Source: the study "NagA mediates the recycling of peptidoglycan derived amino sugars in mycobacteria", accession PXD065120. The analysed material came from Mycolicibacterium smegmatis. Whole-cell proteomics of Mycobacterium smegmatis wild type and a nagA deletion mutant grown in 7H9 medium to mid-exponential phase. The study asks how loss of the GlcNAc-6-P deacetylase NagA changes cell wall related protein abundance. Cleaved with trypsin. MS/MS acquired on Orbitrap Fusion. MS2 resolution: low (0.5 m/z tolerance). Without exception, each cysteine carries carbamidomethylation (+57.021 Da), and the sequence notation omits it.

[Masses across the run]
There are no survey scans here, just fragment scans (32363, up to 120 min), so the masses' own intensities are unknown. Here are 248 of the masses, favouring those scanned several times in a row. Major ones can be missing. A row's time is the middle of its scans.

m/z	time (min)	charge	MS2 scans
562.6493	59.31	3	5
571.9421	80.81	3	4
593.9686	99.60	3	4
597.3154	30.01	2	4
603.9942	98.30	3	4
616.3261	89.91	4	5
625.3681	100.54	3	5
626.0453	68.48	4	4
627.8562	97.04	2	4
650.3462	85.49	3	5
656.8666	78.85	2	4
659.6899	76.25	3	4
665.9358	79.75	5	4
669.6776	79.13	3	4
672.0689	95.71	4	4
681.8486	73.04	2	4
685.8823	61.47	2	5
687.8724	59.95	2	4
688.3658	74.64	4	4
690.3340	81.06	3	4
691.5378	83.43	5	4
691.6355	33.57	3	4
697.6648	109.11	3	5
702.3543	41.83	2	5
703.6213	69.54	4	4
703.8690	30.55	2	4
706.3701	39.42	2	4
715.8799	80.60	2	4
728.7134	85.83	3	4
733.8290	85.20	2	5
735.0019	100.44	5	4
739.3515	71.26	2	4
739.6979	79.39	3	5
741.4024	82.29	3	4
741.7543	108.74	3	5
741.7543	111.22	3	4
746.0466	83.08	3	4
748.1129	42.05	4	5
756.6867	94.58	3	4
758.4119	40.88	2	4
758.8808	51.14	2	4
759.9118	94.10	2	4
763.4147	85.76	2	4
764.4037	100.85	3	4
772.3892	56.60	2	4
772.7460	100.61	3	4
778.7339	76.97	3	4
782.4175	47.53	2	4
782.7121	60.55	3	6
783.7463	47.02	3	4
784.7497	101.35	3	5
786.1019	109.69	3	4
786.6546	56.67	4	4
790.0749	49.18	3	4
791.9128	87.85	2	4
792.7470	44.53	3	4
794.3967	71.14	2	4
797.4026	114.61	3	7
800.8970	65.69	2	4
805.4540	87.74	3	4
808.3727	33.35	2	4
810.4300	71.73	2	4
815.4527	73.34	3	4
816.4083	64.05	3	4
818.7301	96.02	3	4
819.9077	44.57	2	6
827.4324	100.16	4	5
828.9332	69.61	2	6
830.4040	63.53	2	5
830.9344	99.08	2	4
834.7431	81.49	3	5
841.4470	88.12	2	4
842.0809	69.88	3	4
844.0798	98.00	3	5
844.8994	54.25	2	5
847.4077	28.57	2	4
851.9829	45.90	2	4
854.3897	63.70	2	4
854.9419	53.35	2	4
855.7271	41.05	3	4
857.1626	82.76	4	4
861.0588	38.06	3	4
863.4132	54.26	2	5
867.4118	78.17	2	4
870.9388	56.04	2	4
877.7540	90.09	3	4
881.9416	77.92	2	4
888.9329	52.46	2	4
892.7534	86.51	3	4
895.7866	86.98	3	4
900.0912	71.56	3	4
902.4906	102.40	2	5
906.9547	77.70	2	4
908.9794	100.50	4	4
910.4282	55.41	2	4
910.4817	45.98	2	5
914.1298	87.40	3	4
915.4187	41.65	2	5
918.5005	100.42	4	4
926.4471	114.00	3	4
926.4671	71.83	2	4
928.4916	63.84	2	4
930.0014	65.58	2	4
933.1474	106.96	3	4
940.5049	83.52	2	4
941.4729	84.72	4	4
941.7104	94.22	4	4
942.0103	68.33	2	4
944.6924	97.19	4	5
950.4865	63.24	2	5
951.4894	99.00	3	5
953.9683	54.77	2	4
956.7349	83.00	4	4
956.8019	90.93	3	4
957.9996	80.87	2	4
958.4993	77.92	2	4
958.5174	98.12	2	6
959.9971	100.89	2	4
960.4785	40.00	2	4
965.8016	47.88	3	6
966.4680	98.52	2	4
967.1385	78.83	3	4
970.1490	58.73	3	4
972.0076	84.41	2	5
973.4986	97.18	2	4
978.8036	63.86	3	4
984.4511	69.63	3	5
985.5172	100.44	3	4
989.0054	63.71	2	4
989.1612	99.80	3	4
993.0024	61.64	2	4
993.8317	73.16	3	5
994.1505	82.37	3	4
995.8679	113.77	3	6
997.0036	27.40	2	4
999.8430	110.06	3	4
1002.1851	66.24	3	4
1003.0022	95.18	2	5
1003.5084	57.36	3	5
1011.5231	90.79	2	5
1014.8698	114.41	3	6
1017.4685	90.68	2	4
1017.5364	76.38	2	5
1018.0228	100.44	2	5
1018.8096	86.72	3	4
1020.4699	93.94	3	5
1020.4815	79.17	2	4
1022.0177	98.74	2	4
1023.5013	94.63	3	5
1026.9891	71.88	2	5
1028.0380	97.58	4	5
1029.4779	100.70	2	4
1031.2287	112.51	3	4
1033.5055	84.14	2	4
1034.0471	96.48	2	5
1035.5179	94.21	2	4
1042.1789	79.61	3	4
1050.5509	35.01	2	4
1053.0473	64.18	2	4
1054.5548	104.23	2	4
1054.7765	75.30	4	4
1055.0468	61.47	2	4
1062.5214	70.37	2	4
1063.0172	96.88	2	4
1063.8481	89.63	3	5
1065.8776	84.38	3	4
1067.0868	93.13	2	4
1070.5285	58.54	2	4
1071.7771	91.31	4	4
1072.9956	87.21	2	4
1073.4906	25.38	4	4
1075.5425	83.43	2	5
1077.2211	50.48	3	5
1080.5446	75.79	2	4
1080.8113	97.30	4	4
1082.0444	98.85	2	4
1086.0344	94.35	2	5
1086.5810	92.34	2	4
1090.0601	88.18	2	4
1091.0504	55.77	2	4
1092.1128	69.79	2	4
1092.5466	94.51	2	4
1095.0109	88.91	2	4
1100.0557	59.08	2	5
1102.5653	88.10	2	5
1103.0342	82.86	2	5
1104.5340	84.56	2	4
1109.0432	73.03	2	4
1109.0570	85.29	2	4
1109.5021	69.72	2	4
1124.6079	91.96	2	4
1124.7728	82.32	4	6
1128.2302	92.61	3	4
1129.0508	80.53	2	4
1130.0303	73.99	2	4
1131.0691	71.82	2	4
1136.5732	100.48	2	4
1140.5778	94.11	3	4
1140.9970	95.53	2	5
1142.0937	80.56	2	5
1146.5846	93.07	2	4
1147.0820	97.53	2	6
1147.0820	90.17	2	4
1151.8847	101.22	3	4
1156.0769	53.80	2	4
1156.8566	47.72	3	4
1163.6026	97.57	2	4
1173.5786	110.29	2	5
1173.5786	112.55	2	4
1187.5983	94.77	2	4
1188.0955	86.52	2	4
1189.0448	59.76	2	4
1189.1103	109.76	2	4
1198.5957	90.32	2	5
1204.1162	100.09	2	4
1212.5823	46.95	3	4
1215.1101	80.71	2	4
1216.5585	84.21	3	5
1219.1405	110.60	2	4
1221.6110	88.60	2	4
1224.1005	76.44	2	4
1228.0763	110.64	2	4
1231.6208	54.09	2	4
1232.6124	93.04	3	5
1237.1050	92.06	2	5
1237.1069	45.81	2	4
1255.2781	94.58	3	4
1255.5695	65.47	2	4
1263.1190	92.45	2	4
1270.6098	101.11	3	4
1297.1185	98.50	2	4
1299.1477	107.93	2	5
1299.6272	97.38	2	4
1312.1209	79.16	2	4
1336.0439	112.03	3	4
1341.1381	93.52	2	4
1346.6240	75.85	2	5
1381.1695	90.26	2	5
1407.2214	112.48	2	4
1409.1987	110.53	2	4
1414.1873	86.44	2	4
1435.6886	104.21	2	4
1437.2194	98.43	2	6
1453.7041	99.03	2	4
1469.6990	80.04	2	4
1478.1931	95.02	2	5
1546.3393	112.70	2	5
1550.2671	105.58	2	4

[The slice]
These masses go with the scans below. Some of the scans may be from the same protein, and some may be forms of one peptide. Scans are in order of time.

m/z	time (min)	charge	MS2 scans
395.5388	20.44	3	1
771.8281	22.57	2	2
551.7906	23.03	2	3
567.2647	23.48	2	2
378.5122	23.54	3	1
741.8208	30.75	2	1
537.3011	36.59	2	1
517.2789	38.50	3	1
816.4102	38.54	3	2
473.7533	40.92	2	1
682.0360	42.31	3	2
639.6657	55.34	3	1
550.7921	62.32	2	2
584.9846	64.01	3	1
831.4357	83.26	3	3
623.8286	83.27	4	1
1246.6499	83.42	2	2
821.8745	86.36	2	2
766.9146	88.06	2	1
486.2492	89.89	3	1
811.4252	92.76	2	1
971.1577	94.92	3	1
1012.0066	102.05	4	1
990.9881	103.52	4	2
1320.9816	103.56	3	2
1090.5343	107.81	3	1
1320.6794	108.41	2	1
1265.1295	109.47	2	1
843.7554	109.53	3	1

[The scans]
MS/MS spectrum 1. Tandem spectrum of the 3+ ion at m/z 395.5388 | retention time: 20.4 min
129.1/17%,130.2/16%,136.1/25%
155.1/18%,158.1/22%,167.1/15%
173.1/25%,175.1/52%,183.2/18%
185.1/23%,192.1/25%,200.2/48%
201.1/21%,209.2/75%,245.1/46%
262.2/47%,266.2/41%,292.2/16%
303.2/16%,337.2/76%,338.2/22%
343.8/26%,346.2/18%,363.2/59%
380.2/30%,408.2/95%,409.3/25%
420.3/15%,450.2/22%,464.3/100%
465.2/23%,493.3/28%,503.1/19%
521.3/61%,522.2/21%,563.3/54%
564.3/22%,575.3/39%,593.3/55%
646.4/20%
Shortlist:
1) AHGAALAETTSR | firm
Assignments:
- y4, 464.3
- b5, 408.2
- b4, 337.2
- b2, 209.2
- b6, 521.3
- y3, 363.2
- y5, 593.3
- y1, 175.1
- y2, 262.2
- b3, 266.2
- a5 or y7-18^2, 380.2
- b5 isotope, 409.3
- y4 isotope, 465.2
- y1-17, 158.1
- b6 isotope, 522.2
- y6-18, 646.4
- y3-17, 346.2

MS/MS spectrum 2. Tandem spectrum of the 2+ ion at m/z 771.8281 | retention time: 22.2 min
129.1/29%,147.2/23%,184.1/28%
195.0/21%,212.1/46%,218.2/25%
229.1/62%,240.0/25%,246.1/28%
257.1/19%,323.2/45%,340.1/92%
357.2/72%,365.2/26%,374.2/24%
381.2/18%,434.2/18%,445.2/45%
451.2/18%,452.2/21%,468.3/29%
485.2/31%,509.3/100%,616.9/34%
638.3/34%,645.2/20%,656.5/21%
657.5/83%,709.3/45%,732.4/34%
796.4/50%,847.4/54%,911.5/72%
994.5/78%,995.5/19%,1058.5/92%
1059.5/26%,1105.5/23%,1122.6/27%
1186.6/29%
Shortlist:
1) NNQQFDSAEGSM[Oxidation]AK | firm
Assignments:
- y5, 509.3
- b3-17, 340.1
- y10, 1058.5
- y9, 911.5
- b3, 357.2
- b2, 229.1
- y8, 796.4
- b2-17, 212.1
- y7, 709.3
- y6, 638.3
- b4, 485.2
- b4-17, 468.3
- y1-18, 129.1
- y11, 1186.6
- y3, 365.2
- y10 isotope, 1059.5
- y2, 218.2
- y1, 147.2
- y4, 452.2
- y4-18, 434.2

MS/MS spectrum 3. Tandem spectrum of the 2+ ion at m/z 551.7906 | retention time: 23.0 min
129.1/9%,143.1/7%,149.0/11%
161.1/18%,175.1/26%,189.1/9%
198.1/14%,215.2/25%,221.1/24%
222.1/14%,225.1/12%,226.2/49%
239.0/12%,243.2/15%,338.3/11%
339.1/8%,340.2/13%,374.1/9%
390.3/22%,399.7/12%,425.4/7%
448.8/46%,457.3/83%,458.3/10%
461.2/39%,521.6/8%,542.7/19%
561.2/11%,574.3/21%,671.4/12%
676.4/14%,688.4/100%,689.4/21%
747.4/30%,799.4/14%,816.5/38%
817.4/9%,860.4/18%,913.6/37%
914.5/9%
Shortlist:
1) ELLADEKER | firm
Assignments:
- y6, 747.4
- y1, 175.1
- a2, 215.2
- precursor-18^2, 542.7
- y7, 860.4
- b2, 243.2
- y5, 676.4
- b7, 799.4
- b2-18, 225.1
- b6, 671.4
- b3-18, 338.3
- y4, 561.2

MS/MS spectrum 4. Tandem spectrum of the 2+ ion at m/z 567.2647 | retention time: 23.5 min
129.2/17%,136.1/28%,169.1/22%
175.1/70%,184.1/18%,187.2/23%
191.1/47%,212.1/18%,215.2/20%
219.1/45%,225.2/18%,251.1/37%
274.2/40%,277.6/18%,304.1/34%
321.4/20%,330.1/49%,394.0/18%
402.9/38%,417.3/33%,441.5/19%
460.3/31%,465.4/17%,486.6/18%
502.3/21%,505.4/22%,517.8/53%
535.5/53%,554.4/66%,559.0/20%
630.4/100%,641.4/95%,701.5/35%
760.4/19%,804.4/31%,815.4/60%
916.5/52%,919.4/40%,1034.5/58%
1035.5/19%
Shortlist:
1) VDDYSHIER | firm
Assignments:
- y5, 641.4
- y1, 175.1
- y4, 554.4
- y8, 1034.5
- y8^2, 517.8
- b3, 330.1
- y7, 919.4
- y6^2, 402.9
- y2, 304.1
- y3, 417.3
- y7^2, 460.3
- y6, 804.4
- immonium Y, 136.1
- a2, 187.2
- b2, 215.2
- precursor-17^2, 559.0
- y5^2, 321.4
- y8 isotope, 1035.5
- y4^2, 277.6

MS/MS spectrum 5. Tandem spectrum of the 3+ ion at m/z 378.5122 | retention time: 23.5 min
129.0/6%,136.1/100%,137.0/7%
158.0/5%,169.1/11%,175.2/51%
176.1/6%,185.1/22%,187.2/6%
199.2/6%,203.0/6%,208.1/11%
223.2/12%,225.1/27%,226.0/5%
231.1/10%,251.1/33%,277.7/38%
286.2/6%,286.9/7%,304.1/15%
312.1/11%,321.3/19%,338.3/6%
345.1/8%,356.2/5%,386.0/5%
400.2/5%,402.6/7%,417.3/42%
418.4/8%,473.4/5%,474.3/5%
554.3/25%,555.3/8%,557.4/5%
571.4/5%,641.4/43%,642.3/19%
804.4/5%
The same neutral mass as scan 4, at another charge and at about the same time. Shared peaks include that scan's y2, y3, y4, y4^2, y5, y5^2, y6 and y6^2.
Shortlist:
1) VDDYSHIER | firm
Assignments:
- immonium Y, 136.1
- y1, 175.2
- y5, 641.4
- y3, 417.3
- y4^2, 277.7
- y4, 554.3
- y5^2, 321.3
- y5 isotope, 642.3
- y2, 304.1
- b3-18, 312.1
- y3 isotope, 418.4
- y4 isotope, 555.3
- y6^2, 402.6
- a2, 187.2
- y2-18, 286.2
- y6, 804.4
- y1-17, 158.0
- y3-17, 400.2

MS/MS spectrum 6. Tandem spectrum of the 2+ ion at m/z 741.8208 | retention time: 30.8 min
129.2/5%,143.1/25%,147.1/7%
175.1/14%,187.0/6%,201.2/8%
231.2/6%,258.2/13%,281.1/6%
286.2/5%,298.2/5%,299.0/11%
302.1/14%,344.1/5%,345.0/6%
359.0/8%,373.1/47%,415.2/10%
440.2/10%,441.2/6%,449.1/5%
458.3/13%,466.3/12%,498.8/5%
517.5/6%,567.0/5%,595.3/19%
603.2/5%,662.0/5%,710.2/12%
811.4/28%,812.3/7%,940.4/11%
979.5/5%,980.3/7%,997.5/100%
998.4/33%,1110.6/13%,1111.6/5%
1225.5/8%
Shortlist:
1) AADDIGETDEYQR | firm
Assignments:
- y8, 997.5
- b4, 373.1
- y8 isotope, 998.4
- y6, 811.4
- b2, 143.1
- y4, 595.3
- y1, 175.1
- a5, 458.3
- y9, 1110.6
- b3, 258.2
- y3, 466.3
- y5, 710.2
- y7, 940.4
- y10, 1225.5
- y6 isotope, 812.3
- y8-17, 980.3
- y2-17, 286.2
- y8-18, 979.5
- y9 isotope, 1111.6
- y3-17, 449.1

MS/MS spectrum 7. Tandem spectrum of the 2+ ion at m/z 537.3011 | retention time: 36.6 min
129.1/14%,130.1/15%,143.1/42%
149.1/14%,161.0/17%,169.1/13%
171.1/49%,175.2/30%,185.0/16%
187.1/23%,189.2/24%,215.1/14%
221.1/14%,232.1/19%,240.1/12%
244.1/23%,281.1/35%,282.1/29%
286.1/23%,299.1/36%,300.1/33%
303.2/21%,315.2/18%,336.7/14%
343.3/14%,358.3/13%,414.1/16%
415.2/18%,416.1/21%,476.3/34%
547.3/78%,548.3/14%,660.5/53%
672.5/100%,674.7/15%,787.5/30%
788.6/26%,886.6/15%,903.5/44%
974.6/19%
Shortlist:
1) VADQIATLSR | firm
Assignments:
- y5, 547.3
- y6, 660.5
- b2, 171.1
- y8, 903.5
- a2, 143.1
- y4, 476.3
- y1, 175.2
- y7, 788.6
- y2-18, 244.1
- b3, 286.1
- y9, 974.6
- b4, 414.1
- y8-17, 886.6
- y5 isotope, 548.3
- y3-17, 358.3

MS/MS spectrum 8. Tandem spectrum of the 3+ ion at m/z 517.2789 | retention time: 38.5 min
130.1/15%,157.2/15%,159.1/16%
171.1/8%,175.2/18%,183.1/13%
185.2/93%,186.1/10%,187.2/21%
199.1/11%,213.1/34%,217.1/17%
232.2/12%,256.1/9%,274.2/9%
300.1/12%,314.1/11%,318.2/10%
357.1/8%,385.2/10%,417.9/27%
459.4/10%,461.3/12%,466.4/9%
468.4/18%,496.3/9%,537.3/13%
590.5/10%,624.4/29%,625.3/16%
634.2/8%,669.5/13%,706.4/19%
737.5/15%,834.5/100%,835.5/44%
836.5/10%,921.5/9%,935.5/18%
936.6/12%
Shortlist:
1) VLADSETPLSAYRK | firm
Assignments:
- y7, 834.5
- a2, 185.2
- y7 isotope, 835.5
- b2, 213.1
- y5, 624.4
- y7^2, 417.9
- y8^2, 468.4
- y8, 935.5
- y5 isotope, 625.3
- y6, 737.5
- y1-17, 130.1
- y4, 537.3
- y12^2, 669.5
- y8 isotope, 936.6
- y8-18^2, 459.4
- y3, 466.4
- y11^2, 634.2

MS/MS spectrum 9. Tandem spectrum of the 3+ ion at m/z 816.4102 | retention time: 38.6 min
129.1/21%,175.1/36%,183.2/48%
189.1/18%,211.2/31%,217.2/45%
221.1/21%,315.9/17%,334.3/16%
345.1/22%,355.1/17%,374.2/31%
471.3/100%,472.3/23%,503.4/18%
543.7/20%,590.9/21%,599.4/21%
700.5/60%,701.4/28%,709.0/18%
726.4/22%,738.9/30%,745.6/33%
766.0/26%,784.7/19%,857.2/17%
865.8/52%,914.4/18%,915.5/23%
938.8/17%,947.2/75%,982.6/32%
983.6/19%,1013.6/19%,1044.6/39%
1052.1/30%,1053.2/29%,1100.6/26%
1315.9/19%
Shortlist:
1) SEQPIYGAANTSQSVVDTKPAQR | firm
Assignments:
- y4, 471.3
- y18^2, 947.2
- y6, 700.5
- y17^2, 865.8
- b2, 217.2
- y1, 175.1
- y3, 374.2
- y20^2, 1052.1
- y6 isotope, 701.4
- y14^2, 766.0
- y10, 1100.6
- y4 isotope, 472.3
- b3, 345.1
- y5, 599.4
- y9, 1013.6
- y8, 914.4
- y13^2 or b14-18^2, 709.0
- a2, 189.1

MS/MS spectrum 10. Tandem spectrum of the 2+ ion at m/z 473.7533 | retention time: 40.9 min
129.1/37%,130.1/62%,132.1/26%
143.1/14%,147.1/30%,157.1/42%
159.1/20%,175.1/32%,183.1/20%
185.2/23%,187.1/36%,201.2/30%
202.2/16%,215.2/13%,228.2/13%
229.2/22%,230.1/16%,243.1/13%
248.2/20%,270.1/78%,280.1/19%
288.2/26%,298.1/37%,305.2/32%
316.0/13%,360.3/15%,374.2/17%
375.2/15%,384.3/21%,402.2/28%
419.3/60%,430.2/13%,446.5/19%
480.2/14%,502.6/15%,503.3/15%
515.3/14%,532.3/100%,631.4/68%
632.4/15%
Shortlist:
1) EWVLNGTK | firm
Assignments:
- y5, 532.3
- y6, 631.4
- y4, 419.3
- b2-18, 298.1
- y1-18, 129.1
- y3, 305.2
- y1, 147.1
- y4-17, 402.2
- a2 or y3-17, 288.2
- y2, 248.2
- immonium W, 159.1
- y6 isotope, 632.4
- y5-17, 515.3

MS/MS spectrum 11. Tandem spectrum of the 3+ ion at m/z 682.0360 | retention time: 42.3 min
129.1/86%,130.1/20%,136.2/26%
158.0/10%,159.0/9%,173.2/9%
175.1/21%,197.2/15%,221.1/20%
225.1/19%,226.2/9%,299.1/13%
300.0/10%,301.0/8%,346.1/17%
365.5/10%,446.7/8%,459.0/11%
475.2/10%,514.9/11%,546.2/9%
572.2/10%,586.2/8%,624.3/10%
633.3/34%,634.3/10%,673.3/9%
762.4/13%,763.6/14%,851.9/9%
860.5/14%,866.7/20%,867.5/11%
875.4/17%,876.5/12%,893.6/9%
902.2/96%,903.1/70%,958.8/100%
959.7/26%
Shortlist:
1) KLAANRPGTFLLESAENGR | firm
Assignments:
- y18^2, 958.8
- y17^2, 902.2
- y6, 633.3
- y1, 175.1
- y16^2, 866.7
- y3, 346.1
- y8, 875.4
- y7, 762.4
- y8 isotope, 876.5
- b18^3, 624.3
- y4, 475.2
- y6 isotope, 634.3
- y5, 546.2

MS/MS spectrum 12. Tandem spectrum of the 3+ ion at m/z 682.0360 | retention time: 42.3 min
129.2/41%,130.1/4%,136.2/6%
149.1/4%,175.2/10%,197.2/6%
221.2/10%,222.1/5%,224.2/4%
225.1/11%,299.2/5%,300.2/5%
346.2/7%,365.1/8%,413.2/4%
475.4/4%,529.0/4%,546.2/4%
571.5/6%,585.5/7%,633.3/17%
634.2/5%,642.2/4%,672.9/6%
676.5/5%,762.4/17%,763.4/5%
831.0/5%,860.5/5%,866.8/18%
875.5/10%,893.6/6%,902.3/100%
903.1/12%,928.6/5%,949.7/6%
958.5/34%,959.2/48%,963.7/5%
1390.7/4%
The same precursor as scan 11 and at about the same time. Recurring here: that scan's y4, y5, y6, y7, y8, y16^2, y17^2 and y18^2.
Shortlist:
1) KLAANRPGTFLLESAENGR | firm
Assignments:
- y17^2, 902.3
- y18^2, 958.5
- y16^2, 866.8
- y6, 633.3
- y7, 762.4
- b2-17, 225.1
- y8, 875.5
- y1, 175.2
- b11^2, 585.5
- y3, 346.2
- y18-18^2, 949.7
- y15^2, 831.0
- y6 isotope, 634.2
- y7 isotope, 763.4
- y5, 546.2
- b12^2, 642.2
- y13, 1390.7
- b2-18, 224.2
- b10^2, 529.0
- y4, 475.4

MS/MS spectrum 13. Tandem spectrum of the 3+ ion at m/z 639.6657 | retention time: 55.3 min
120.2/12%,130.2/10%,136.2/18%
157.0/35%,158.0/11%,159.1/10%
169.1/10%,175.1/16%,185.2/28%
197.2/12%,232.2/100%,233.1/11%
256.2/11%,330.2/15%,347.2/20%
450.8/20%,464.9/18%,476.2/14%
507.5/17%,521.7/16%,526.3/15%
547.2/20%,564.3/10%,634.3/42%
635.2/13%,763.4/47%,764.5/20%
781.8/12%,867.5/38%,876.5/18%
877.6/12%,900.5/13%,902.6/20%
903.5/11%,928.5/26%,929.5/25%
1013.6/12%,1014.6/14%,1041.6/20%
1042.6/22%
Relative to scan 12, this peptide measures about 127.11 Da lighter. Recurring here: scan 12's y1 and y17^2. Shifted by that mass, divided by the ion's charge: scan 12's b11^2 to 521.7 (b10^2 here).
Shortlist:
1) LAANRPGTFLLESAEN[Deamidated]GR | firm
Assignments:
- y2, 232.2
- y7, 763.4
- y6, 634.3
- y1-18 or a2, 157.0
- b2, 185.2
- b9, 928.5
- b10, 1041.6
- y5, 547.2
- y3, 347.2
- y17^2, 902.6
- b9^2, 464.9
- y8, 876.5
- b10^2, 521.7
- y1, 175.1
- y3-17, 330.2
- b5, 526.3
- y4, 476.2
- y6 isotope, 635.2
- y8 isotope, 877.6
- immonium F, 120.2
- b3, 256.2

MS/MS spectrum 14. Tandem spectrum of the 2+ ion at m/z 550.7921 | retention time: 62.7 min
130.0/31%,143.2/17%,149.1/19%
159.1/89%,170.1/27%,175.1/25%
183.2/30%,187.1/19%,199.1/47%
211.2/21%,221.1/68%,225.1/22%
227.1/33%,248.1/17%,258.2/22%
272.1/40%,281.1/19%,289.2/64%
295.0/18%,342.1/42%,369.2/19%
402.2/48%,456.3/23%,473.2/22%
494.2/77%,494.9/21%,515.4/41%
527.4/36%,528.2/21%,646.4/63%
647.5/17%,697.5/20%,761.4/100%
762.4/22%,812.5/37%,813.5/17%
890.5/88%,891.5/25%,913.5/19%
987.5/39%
Shortlist:
1) LPEDMILGGR | firm
Assignments:
- y7, 761.4
- y8, 890.5
- y9^2, 494.2
- y3, 289.2
- y6, 646.4
- y4, 402.2
- y5, 515.4
- y3-17, 272.1
- y9, 987.5
- b7, 812.5
- a2, 183.2
- y8 isotope, 891.5
- y1, 175.1
- y7 isotope, 762.4
- y5^2, 258.2
- b2, 211.2
- b7 isotope, 813.5
- y6 isotope, 647.5

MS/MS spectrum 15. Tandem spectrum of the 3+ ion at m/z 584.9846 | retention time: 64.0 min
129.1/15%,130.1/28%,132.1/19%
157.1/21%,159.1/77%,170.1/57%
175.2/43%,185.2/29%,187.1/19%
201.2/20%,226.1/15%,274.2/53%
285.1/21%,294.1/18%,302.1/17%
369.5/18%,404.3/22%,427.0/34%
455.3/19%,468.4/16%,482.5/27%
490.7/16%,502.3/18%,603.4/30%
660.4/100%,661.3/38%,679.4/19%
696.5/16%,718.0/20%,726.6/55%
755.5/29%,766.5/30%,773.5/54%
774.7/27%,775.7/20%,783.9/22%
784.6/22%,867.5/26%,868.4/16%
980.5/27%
Shortlist:
1) WDIRPSPQLGTVEVR | firm
Assignments:
- y6, 660.4
- immonium W, 159.1
- y13^2, 726.6
- y7, 773.5
- y2, 274.2
- y1, 175.2
- y6 isotope, 661.3
- b7^2, 427.0
- y5, 603.4
- b6, 755.5
- b8, 980.5
- y14^2, 783.9
- y1-18, 157.1
- y4, 502.3
- b2, 302.1
- b8^2, 490.7

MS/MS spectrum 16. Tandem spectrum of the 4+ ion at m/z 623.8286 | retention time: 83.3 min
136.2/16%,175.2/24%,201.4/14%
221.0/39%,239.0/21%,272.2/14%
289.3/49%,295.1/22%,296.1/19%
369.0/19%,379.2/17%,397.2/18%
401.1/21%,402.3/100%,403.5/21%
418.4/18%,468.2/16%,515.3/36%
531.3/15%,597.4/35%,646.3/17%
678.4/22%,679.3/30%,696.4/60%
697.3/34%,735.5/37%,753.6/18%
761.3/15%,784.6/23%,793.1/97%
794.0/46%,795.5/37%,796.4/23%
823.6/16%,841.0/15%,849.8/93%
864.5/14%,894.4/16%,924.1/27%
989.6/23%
Against scan 14, this peptide measures about 1391.72 Da heavier. Shared peaks include scan 14's y1, y3, y4, y5, y6 and y7.
Shortlist:
1) ASHTAEVVLDNVRLPEDMILGGR | firm
Assignments:
- y4, 402.3
- y14^2, 793.1
- y15^2, 849.8
- b7, 696.4
- y3, 289.3
- b8, 795.5
- y13^2, 735.5
- y5, 515.3
- b6, 597.4
- b7 isotope, 697.3
- b17^2, 924.1
- y1, 175.2
- b18^2, 989.6
- b8 isotope, 796.4
- b7-18 or y12^2, 678.4
- b4, 397.2
- b14^2, 753.6
- y6, 646.3
- b4-18, 379.2
- b5, 468.2
- y7, 761.3
- y3-17, 272.2

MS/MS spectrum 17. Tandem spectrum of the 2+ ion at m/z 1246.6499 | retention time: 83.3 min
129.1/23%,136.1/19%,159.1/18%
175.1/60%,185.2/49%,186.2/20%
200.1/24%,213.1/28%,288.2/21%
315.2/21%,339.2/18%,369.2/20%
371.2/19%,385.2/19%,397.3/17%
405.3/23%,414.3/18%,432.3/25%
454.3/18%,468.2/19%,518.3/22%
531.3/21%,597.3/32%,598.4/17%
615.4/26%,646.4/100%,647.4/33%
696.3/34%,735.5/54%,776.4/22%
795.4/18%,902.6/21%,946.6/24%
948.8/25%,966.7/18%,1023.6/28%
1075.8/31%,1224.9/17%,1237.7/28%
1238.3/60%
The same neutral mass as scan 16, in a different charge state and at about the same time. The peaks in common include that scan's b4, b5, b6, b7, b8, y1, y6 and y13^2.
Shortlist:
1) ASHTAEVVLDNVRLPEDMILGGR | good
Assignments:
- y6, 646.4
- y1, 175.1
- y13^2, 735.5
- b7, 696.3
- y6 isotope, 647.4
- b6, 597.3
- b10, 1023.6
- precursor-18^2, 1237.7
- y17^2, 948.8
- a4, 369.2
- y4-17, 385.2
- b5, 468.2
- b8, 795.4
- b2, 159.1
- b4, 397.3

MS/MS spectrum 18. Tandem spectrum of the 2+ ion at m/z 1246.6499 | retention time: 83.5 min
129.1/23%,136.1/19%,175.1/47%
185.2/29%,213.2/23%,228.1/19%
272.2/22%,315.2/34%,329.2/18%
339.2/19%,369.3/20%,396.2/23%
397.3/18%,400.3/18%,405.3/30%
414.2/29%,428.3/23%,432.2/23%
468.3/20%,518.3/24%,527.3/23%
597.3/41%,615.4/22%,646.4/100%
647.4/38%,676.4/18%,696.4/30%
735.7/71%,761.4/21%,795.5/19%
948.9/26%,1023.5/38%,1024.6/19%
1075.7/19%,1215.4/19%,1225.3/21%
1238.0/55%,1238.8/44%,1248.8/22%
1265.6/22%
Same precursor as scan 17 and at about the same time. Recurring here: scan 17's b6, b7, b8, b10, y1, y6, y13^2 and y17^2.
Shortlist:
1) ASHTAEVVLDNVRLPEDMILGGR | good
Assignments:
- y6, 646.4
- y13^2, 735.7
- precursor-18^2, 1238.0
- y1, 175.1
- b6, 597.3
- b10, 1023.5
- y6 isotope, 647.4
- b7, 696.4
- y17^2, 948.9
- y3-17, 272.2
- y7, 761.4
- b5, 468.3
- a4, 369.3
- b8, 795.5
- b10 isotope, 1024.6

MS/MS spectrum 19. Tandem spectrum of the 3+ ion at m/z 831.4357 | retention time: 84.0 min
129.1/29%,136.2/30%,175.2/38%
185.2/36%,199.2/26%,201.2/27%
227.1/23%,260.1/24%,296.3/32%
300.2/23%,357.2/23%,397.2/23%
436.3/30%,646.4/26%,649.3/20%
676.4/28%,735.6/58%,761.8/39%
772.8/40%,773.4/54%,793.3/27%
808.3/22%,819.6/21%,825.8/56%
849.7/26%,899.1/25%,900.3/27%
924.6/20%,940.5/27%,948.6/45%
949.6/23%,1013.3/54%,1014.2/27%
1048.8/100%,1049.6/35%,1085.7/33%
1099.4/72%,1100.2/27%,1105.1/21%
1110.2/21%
The same neutral mass as scan 16, in a different charge state. The peaks in common include that scan's b4, y1, y6, y13^2 and y15^2.
Shortlist:
1) ASHTAEVVLDNVRLPEDMILGGR | firm
Assignments:
- y19^2, 1048.8
- y20^2, 1099.4
- y13^2, 735.6
- precursor-18^3, 825.8
- y18^2, 1013.3
- y17^2, 948.6
- y1, 175.2
- b3, 296.3
- y14^2 or b15-18^2, 793.3
- b4^2, 199.2
- y6, 646.4
- y15^2, 849.7
- y16^2, 899.1
- b4, 397.2
- y22^3, 808.3

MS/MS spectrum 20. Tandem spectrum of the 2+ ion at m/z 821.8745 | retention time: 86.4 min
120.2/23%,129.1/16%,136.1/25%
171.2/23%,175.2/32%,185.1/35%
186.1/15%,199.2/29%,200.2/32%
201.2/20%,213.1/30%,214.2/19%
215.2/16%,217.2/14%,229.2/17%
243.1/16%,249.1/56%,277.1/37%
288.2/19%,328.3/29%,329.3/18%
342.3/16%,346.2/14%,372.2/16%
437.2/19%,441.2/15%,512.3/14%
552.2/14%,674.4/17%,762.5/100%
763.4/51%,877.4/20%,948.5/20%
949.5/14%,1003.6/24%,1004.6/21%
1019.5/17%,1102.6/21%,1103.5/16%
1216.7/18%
Shortlist:
1) FEMDTAADPLDVYR | firm
Assignments:
- y6, 762.5
- a2, 249.1
- y6 isotope, 763.4
- b2, 277.1
- y1, 175.2
- immonium Y, 136.1
- y10-18, 1102.6
- y8, 948.5
- y7, 877.4
- y3, 437.2
- y9, 1019.5
- y8 isotope, 949.5
- y4, 552.2

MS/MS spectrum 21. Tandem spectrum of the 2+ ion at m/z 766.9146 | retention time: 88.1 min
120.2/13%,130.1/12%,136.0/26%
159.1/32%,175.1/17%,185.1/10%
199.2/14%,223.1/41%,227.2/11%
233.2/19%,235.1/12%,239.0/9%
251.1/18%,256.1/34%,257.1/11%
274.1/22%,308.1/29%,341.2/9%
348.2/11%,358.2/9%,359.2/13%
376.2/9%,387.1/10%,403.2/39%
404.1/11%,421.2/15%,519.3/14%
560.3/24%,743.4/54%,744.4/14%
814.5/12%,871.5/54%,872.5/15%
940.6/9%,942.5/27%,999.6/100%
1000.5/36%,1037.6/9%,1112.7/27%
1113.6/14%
Shortlist:
1) WSFIGAGAPSALTVR | firm
Assignments:
- y11, 999.6
- y7, 743.4
- y9, 871.5
- b3-18, 403.2
- y11 isotope, 1000.5
- b2-18 or y2-18, 256.1
- y10, 942.5
- y12, 1112.7
- b2 or y2, 274.1
- y1, 175.1
- y9 isotope, 872.5
- b3, 421.2
- y7 isotope, 744.4
- y12 isotope, 1113.6
- immonium F, 120.2
- y8, 814.5
- b3-18 isotope, 404.1
- y3-17, 358.2

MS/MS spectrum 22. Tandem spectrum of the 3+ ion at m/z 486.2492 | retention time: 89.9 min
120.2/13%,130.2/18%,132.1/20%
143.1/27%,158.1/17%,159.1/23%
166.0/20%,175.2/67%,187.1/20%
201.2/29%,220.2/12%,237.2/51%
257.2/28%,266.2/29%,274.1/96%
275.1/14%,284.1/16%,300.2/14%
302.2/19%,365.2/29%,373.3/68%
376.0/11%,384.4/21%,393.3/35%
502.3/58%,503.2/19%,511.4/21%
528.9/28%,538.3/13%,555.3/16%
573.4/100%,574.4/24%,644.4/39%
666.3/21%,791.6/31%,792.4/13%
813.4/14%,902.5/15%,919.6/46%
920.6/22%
Shortlist:
1) DWVHQFAAEVVR | firm
Assignments:
- y5, 573.4
- y2 or a2, 274.1
- y3, 373.3
- y1, 175.2
- y4, 502.3
- y8, 919.6
- y6, 644.4
- y7, 791.6
- b3^2, 201.2
- y9^2, 528.9
- y2-17, 257.2
- y5 isotope, 574.4
- immonium W, 159.1
- y8 isotope, 920.6
- b5, 666.3
- y4 isotope, 503.2
- b2, 302.2
- b2-18, 284.1
- y5-18, 555.3
- y8-17, 902.5
- b6, 813.4
- y7 isotope, 792.4
- immonium F, 120.2
- b4, 538.3

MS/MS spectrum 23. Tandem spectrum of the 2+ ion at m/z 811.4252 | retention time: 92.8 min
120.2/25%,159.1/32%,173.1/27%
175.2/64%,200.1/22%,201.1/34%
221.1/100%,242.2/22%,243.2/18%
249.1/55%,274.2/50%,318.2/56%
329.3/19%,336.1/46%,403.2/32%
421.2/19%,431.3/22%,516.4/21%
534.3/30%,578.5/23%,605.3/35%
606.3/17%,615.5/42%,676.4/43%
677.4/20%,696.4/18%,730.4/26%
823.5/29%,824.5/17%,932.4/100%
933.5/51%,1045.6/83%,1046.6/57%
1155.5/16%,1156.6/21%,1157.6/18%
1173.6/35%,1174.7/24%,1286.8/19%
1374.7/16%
Shortlist:
1) TFSLQLSDDVIEVR | firm
Assignments:
- a2, 221.1
- y8, 932.4
- y9, 1045.6
- y1, 175.2
- y9 isotope, 1046.6
- b3-18, 318.2
- b2, 249.1
- y8 isotope, 933.5
- y2, 274.2
- b3, 336.1
- y5, 615.5
- y10, 1173.6
- y3, 403.2
- y6, 730.4
- immonium F, 120.2
- y10 isotope, 1174.7
- y10-18^2, 578.5
- b4-18, 431.3
- y4, 516.4
- y10-17, 1156.6
- a4, 421.2
- y11, 1286.8
- y10-17 isotope, 1157.6

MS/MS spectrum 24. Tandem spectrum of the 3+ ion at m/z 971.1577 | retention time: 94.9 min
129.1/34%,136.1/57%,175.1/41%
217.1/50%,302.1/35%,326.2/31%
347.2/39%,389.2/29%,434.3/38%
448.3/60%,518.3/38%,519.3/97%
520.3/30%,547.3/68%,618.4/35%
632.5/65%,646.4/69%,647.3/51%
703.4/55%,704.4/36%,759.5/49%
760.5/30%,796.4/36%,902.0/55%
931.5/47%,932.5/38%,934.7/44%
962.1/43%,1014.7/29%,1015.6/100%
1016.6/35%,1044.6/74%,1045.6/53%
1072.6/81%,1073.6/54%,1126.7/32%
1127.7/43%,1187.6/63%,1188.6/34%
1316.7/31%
Shortlist:
1) GAPHALVIGDLPFGSYEDGPSQALATATR | firm
Assignments:
- y10, 1015.6
- y5, 519.3
- y11, 1072.6
- b11, 1044.6
- b7, 646.4
- b6, 547.3
- y6, 632.5
- y12, 1187.6
- y4, 448.3
- immonium Y, 136.1
- y7, 703.4
- y11 isotope, 1073.6
- b11 isotope, 1045.6
- b8, 759.5
- b10, 931.5
- y18^2, 934.7
- y1, 175.1
- y3, 347.2
- b5, 434.3
- y10 isotope, 1016.6
- y12 isotope, 1188.6
- b2, 129.1
- y13, 1316.7
- y5 isotope, 520.3
- b8 isotope, 760.5

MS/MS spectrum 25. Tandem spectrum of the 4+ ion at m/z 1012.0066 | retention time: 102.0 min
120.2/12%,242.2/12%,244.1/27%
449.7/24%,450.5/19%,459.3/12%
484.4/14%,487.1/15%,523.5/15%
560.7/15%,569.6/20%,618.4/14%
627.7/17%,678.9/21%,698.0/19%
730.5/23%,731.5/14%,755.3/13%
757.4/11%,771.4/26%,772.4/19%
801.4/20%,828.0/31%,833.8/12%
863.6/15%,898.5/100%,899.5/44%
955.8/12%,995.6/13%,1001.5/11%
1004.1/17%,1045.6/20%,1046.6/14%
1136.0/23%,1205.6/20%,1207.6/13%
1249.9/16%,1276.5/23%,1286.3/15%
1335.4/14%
Shortlist:
1) YSHVMHLVSTVTGELAEDKTALDAVTACFPAGTLSGAPK | firm
Assignments:
- y10, 898.5
- y10 isotope, 899.5
- b15^2, 828.0
- y2, 244.1
- b14^2, 771.4
- y10^2, 449.7
- b21^2, 1136.0
- y8, 730.5
- y11, 1045.6
- y12, 1205.6
- y9, 801.4
- b11^2, 627.7
- b23^2, 1249.9
- b16^2, 863.6
- y11^2, 523.5
- b4, 487.1
- b8^2, 484.4
- y11 isotope, 1046.6
- y8 isotope, 731.5
- b6, 755.3
- y5, 459.3
- b21^3, 757.4

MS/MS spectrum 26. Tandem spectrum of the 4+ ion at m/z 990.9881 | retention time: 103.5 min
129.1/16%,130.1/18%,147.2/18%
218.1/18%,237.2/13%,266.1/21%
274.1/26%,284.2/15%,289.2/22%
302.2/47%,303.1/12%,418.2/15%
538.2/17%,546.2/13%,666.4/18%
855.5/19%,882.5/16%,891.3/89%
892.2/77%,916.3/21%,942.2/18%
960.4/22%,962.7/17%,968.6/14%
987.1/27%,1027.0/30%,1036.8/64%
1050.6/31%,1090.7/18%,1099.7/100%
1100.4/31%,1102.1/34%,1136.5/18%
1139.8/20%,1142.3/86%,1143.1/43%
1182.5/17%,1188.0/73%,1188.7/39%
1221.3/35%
Compared with scan 22, this peptide measures about 2504.20 Da heavier. Shared peaks include that scan's b2, b4 and b5.
Shortlist:
1) DWVHQFAAEVVRPAAAEWDEREETPWPVIQEAAK | good
Assignments:
- y29^3, 1099.7
- y30^3 or y19^2, 1142.3
- y31^3, 1188.0
- b2, 302.2
- y28^3, 1050.6
- a2, 274.1
- y3, 289.2
- y8, 855.5
- y1-17, 130.1
- y1, 147.2
- b5, 666.4
- y2, 218.1
- b24^3, 942.2
- b4, 538.2
- y1-18, 129.1
- y4, 418.2
- b2-18, 284.2
- y5, 546.2

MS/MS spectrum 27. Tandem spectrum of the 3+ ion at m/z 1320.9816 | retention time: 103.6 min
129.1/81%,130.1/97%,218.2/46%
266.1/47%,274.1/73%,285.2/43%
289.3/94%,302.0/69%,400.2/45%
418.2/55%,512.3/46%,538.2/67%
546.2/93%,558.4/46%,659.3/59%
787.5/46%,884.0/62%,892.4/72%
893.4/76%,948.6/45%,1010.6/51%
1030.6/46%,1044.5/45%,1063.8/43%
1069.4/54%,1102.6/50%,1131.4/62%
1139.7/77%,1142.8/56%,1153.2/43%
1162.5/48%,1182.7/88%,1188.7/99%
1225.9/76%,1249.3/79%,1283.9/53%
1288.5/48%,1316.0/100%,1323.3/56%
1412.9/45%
Same neutral mass as scan 26, at another charge and at about the same time. Recurring here: that scan's b2, b4, y2, y3, y4 and y5.
Shortlist:
1) DWVHQFAAEVVRPAAAEWDEREETPWPVIQEAAK | good
Assignments:
- y3, 289.3
- y5, 546.2
- y1-18, 129.1
- a2, 274.1
- b2, 302.0
- b4, 538.2
- y6, 659.3
- y19^2, 1142.8
- y4, 418.2
- y2, 218.2

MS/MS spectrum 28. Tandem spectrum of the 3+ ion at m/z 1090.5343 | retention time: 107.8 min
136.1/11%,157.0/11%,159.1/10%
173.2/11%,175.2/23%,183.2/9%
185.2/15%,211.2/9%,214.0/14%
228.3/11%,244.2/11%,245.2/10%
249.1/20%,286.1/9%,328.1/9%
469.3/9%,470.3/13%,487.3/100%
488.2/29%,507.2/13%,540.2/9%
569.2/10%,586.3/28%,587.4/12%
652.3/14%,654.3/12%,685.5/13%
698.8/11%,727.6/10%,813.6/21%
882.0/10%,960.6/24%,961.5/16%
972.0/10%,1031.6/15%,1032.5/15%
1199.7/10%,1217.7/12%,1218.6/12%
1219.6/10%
Shortlist:
1) TM[Oxidation]EEYTEIVDKLVGDIEAGEAFQVVPSQR | good
Assignments:
- y4, 487.3
- y4 isotope, 488.2
- y5, 586.3
- y8, 960.6
- y1, 175.2
- y7, 813.6
- b2, 249.1
- y8 isotope, 961.5
- y9, 1031.6
- b5-18, 652.3
- y4-17, 470.3
- y6, 685.5
- b4, 507.2
- y11, 1217.7
- y5 isotope, 587.4
- y4^2, 244.2
- immonium Y, 136.1
- y11-18 or a10, 1199.7
- y2-17, 286.1
- y4-18, 469.3

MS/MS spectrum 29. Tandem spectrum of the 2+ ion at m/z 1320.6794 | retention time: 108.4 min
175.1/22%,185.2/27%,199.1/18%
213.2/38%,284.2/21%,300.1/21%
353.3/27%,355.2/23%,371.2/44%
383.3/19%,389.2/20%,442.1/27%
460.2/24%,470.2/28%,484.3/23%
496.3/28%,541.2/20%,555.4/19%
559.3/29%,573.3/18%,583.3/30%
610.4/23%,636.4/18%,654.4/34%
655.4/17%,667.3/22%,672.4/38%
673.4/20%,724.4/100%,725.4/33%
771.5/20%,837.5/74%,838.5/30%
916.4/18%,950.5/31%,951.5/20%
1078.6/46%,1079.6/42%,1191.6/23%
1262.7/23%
Shortlist:
1) LVASETAVYVTDEAIQILGGNGYTR | firm
Assignments:
- y7, 724.4
- y8, 837.5
- y10, 1078.6
- b4, 371.2
- b2, 213.2
- b7, 672.4
- b7-18, 654.4
- y7 isotope, 725.4
- y9, 950.5
- b6-18, 583.3
- y8 isotope, 838.5
- y4, 496.3
- b4-18, 353.3
- a2, 185.2
- y11, 1191.6
- y12, 1262.7
- y5, 610.4
- y6, 667.3
- y1, 175.1
- b3, 284.2
- b7 isotope, 673.4
- b8, 771.5
- y9 isotope, 951.5
- a6, 573.3
- b9-18, 916.4
- b7-18 isotope, 655.4

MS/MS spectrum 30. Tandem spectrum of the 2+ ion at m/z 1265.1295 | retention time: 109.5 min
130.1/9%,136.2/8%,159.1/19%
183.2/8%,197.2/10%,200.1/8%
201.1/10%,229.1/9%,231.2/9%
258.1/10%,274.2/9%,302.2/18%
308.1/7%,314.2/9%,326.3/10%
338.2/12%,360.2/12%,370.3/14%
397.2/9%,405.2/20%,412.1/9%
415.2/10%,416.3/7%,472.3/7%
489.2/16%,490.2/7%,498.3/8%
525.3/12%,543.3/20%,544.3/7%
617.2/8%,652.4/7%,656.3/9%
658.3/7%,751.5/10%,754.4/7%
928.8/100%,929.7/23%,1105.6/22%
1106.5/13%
Shortlist:
1) TEAMAGLPPLSSGLVGFFAYDMVR | good
Assignments:
- y17^2, 928.8
- y9, 1105.6
- y3, 405.2
- b6-18, 543.3
- b3, 302.2
- y9 isotope, 1106.5
- b4-18, 415.2
- b7-18, 656.3
- y2 or a3, 274.2
- b2, 231.2
- immonium Y, 136.2
- y6, 754.4
- b6-18 isotope, 544.3

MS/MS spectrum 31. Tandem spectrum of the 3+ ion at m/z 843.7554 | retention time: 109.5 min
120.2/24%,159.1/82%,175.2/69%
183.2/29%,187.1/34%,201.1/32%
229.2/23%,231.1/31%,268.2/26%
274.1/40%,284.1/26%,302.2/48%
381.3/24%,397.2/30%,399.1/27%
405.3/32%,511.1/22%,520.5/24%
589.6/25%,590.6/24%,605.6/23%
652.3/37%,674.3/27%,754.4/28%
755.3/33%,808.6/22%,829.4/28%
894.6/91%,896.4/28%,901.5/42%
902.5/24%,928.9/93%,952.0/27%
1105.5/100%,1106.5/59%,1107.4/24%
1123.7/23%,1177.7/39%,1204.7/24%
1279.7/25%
The same neutral mass as scan 30, in a different charge state and at about the same time. Recurring here: scan 30's b2, b3, y3, y6, y9 and y17^2.
Shortlist:
1) TEAMAGLPPLSSGLVGFFAYDMVR | good
Assignments:
- y9, 1105.5
- y17^2, 928.9
- y1, 175.2
- y9 isotope, 1106.5
- b3, 302.2
- y7, 901.5
- y2 or a3, 274.1
- y3, 405.3
- b2, 231.1
- y6, 754.4
- b7, 674.3
- b3-18, 284.1
- y7 isotope, 902.5
- y10, 1204.7
- immonium F, 120.2

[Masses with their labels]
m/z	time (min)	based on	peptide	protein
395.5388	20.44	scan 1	AHGAALAETTSR	trpE
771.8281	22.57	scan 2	NNQQFDSAEGSM[Oxidation]AK	Acyl-CoA dehydrogenase (A0QPV4)
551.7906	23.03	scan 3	ELLADEKER	trpE
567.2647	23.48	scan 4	VDDYSHIER	trpE
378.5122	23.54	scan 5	VDDYSHIER	trpE
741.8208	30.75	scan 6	AADDIGETDEYQR	DUF3151 domain-containing protein (I7FE87)
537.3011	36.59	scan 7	VADQIATLSR	panB
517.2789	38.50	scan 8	VLADSETPLSAYRK	trpE
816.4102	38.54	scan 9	SEQPIYGAANTSQSVVDTKPAQR	panB
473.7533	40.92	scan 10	EWVLNGTK	Acyl-CoA dehydrogenase (A0QPV4)
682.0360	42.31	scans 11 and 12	KLAANRPGTFLLESAENGR	trpE
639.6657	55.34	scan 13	LAANRPGTFLLESAEN[Deamidated]GR	trpE
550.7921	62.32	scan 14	LPEDMILGGR	Acyl-CoA dehydrogenase (A0QPV4)
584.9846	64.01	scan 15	WDIRPSPQLGTVEVR	MSMEG_0836
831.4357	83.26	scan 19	ASHTAEVVLDNVRLPEDMILGGR	Acyl-CoA dehydrogenase (A0QPV4)
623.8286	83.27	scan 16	ASHTAEVVLDNVRLPEDMILGGR	Acyl-CoA dehydrogenase (A0QPV4)
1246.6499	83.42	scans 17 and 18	ASHTAEVVLDNVRLPEDMILGGR	Acyl-CoA dehydrogenase (A0QPV4)
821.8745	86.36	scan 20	FEMDTAADPLDVYR	trpE
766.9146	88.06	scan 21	WSFIGAGAPSALTVR	trpE
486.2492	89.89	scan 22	DWVHQFAAEVVR	Acyl-CoA dehydrogenase (A0QPV4)
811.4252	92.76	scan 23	TFSLQLSDDVIEVR	Acyl-CoA dehydrogenase (A0QPV4)
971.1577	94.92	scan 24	GAPHALVIGDLPFGSYEDGPSQALATATR	panB
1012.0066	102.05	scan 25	YSHVMHLVSTVTGELAEDKTALDAVTACFPAGTLSGAPK	trpE
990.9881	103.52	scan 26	DWVHQFAAEVVRPAAAEWDEREETPWPVIQEAAK	Acyl-CoA dehydrogenase (A0QPV4)
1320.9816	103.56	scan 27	DWVHQFAAEVVRPAAAEWDEREETPWPVIQEAAK	Acyl-CoA dehydrogenase (A0QPV4)
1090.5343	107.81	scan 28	TM[Oxidation]EEYTEIVDKLVGDIEAGEAFQVVPSQR	trpE
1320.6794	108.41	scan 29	LVASETAVYVTDEAIQILGGNGYTR	Acyl-CoA dehydrogenase (A0QPV4)
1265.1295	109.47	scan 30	TEAMAGLPPLSSGLVGFFAYDMVR	trpE
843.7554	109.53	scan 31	TEAMAGLPPLSSGLVGFFAYDMVR	trpE

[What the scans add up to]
- Scans 1, 3, 4, 5, 8, 11, 12, 13, 20, 21, 25, 28, 30 and 31: 11 peptides of Anthranilate synthase component 1 (trpE, A0QX93). These scans cover residues 18-29, 48-79, 84-98, 131-154, 247-289, 356-364 and 389-436 of its 524 residues.
- Scans 2, 10, 14, 16, 17, 18, 19, 22, 23, 26, 27 and 29: 8 peptides of Acyl-CoA dehydrogenase (MSMEG_0531, A0QPV4). These scans cover residues 2-49, 152-159, 211-233 and 327-365 of its 403 residues.
- Scans 7, 9 and 24: 3 peptides of 3-methyl-2-oxobutanoate hydroxymethyltransferase (panB, A0R087). These scans cover residues 2-24, 98-126 and 144-153 of its 287 residues.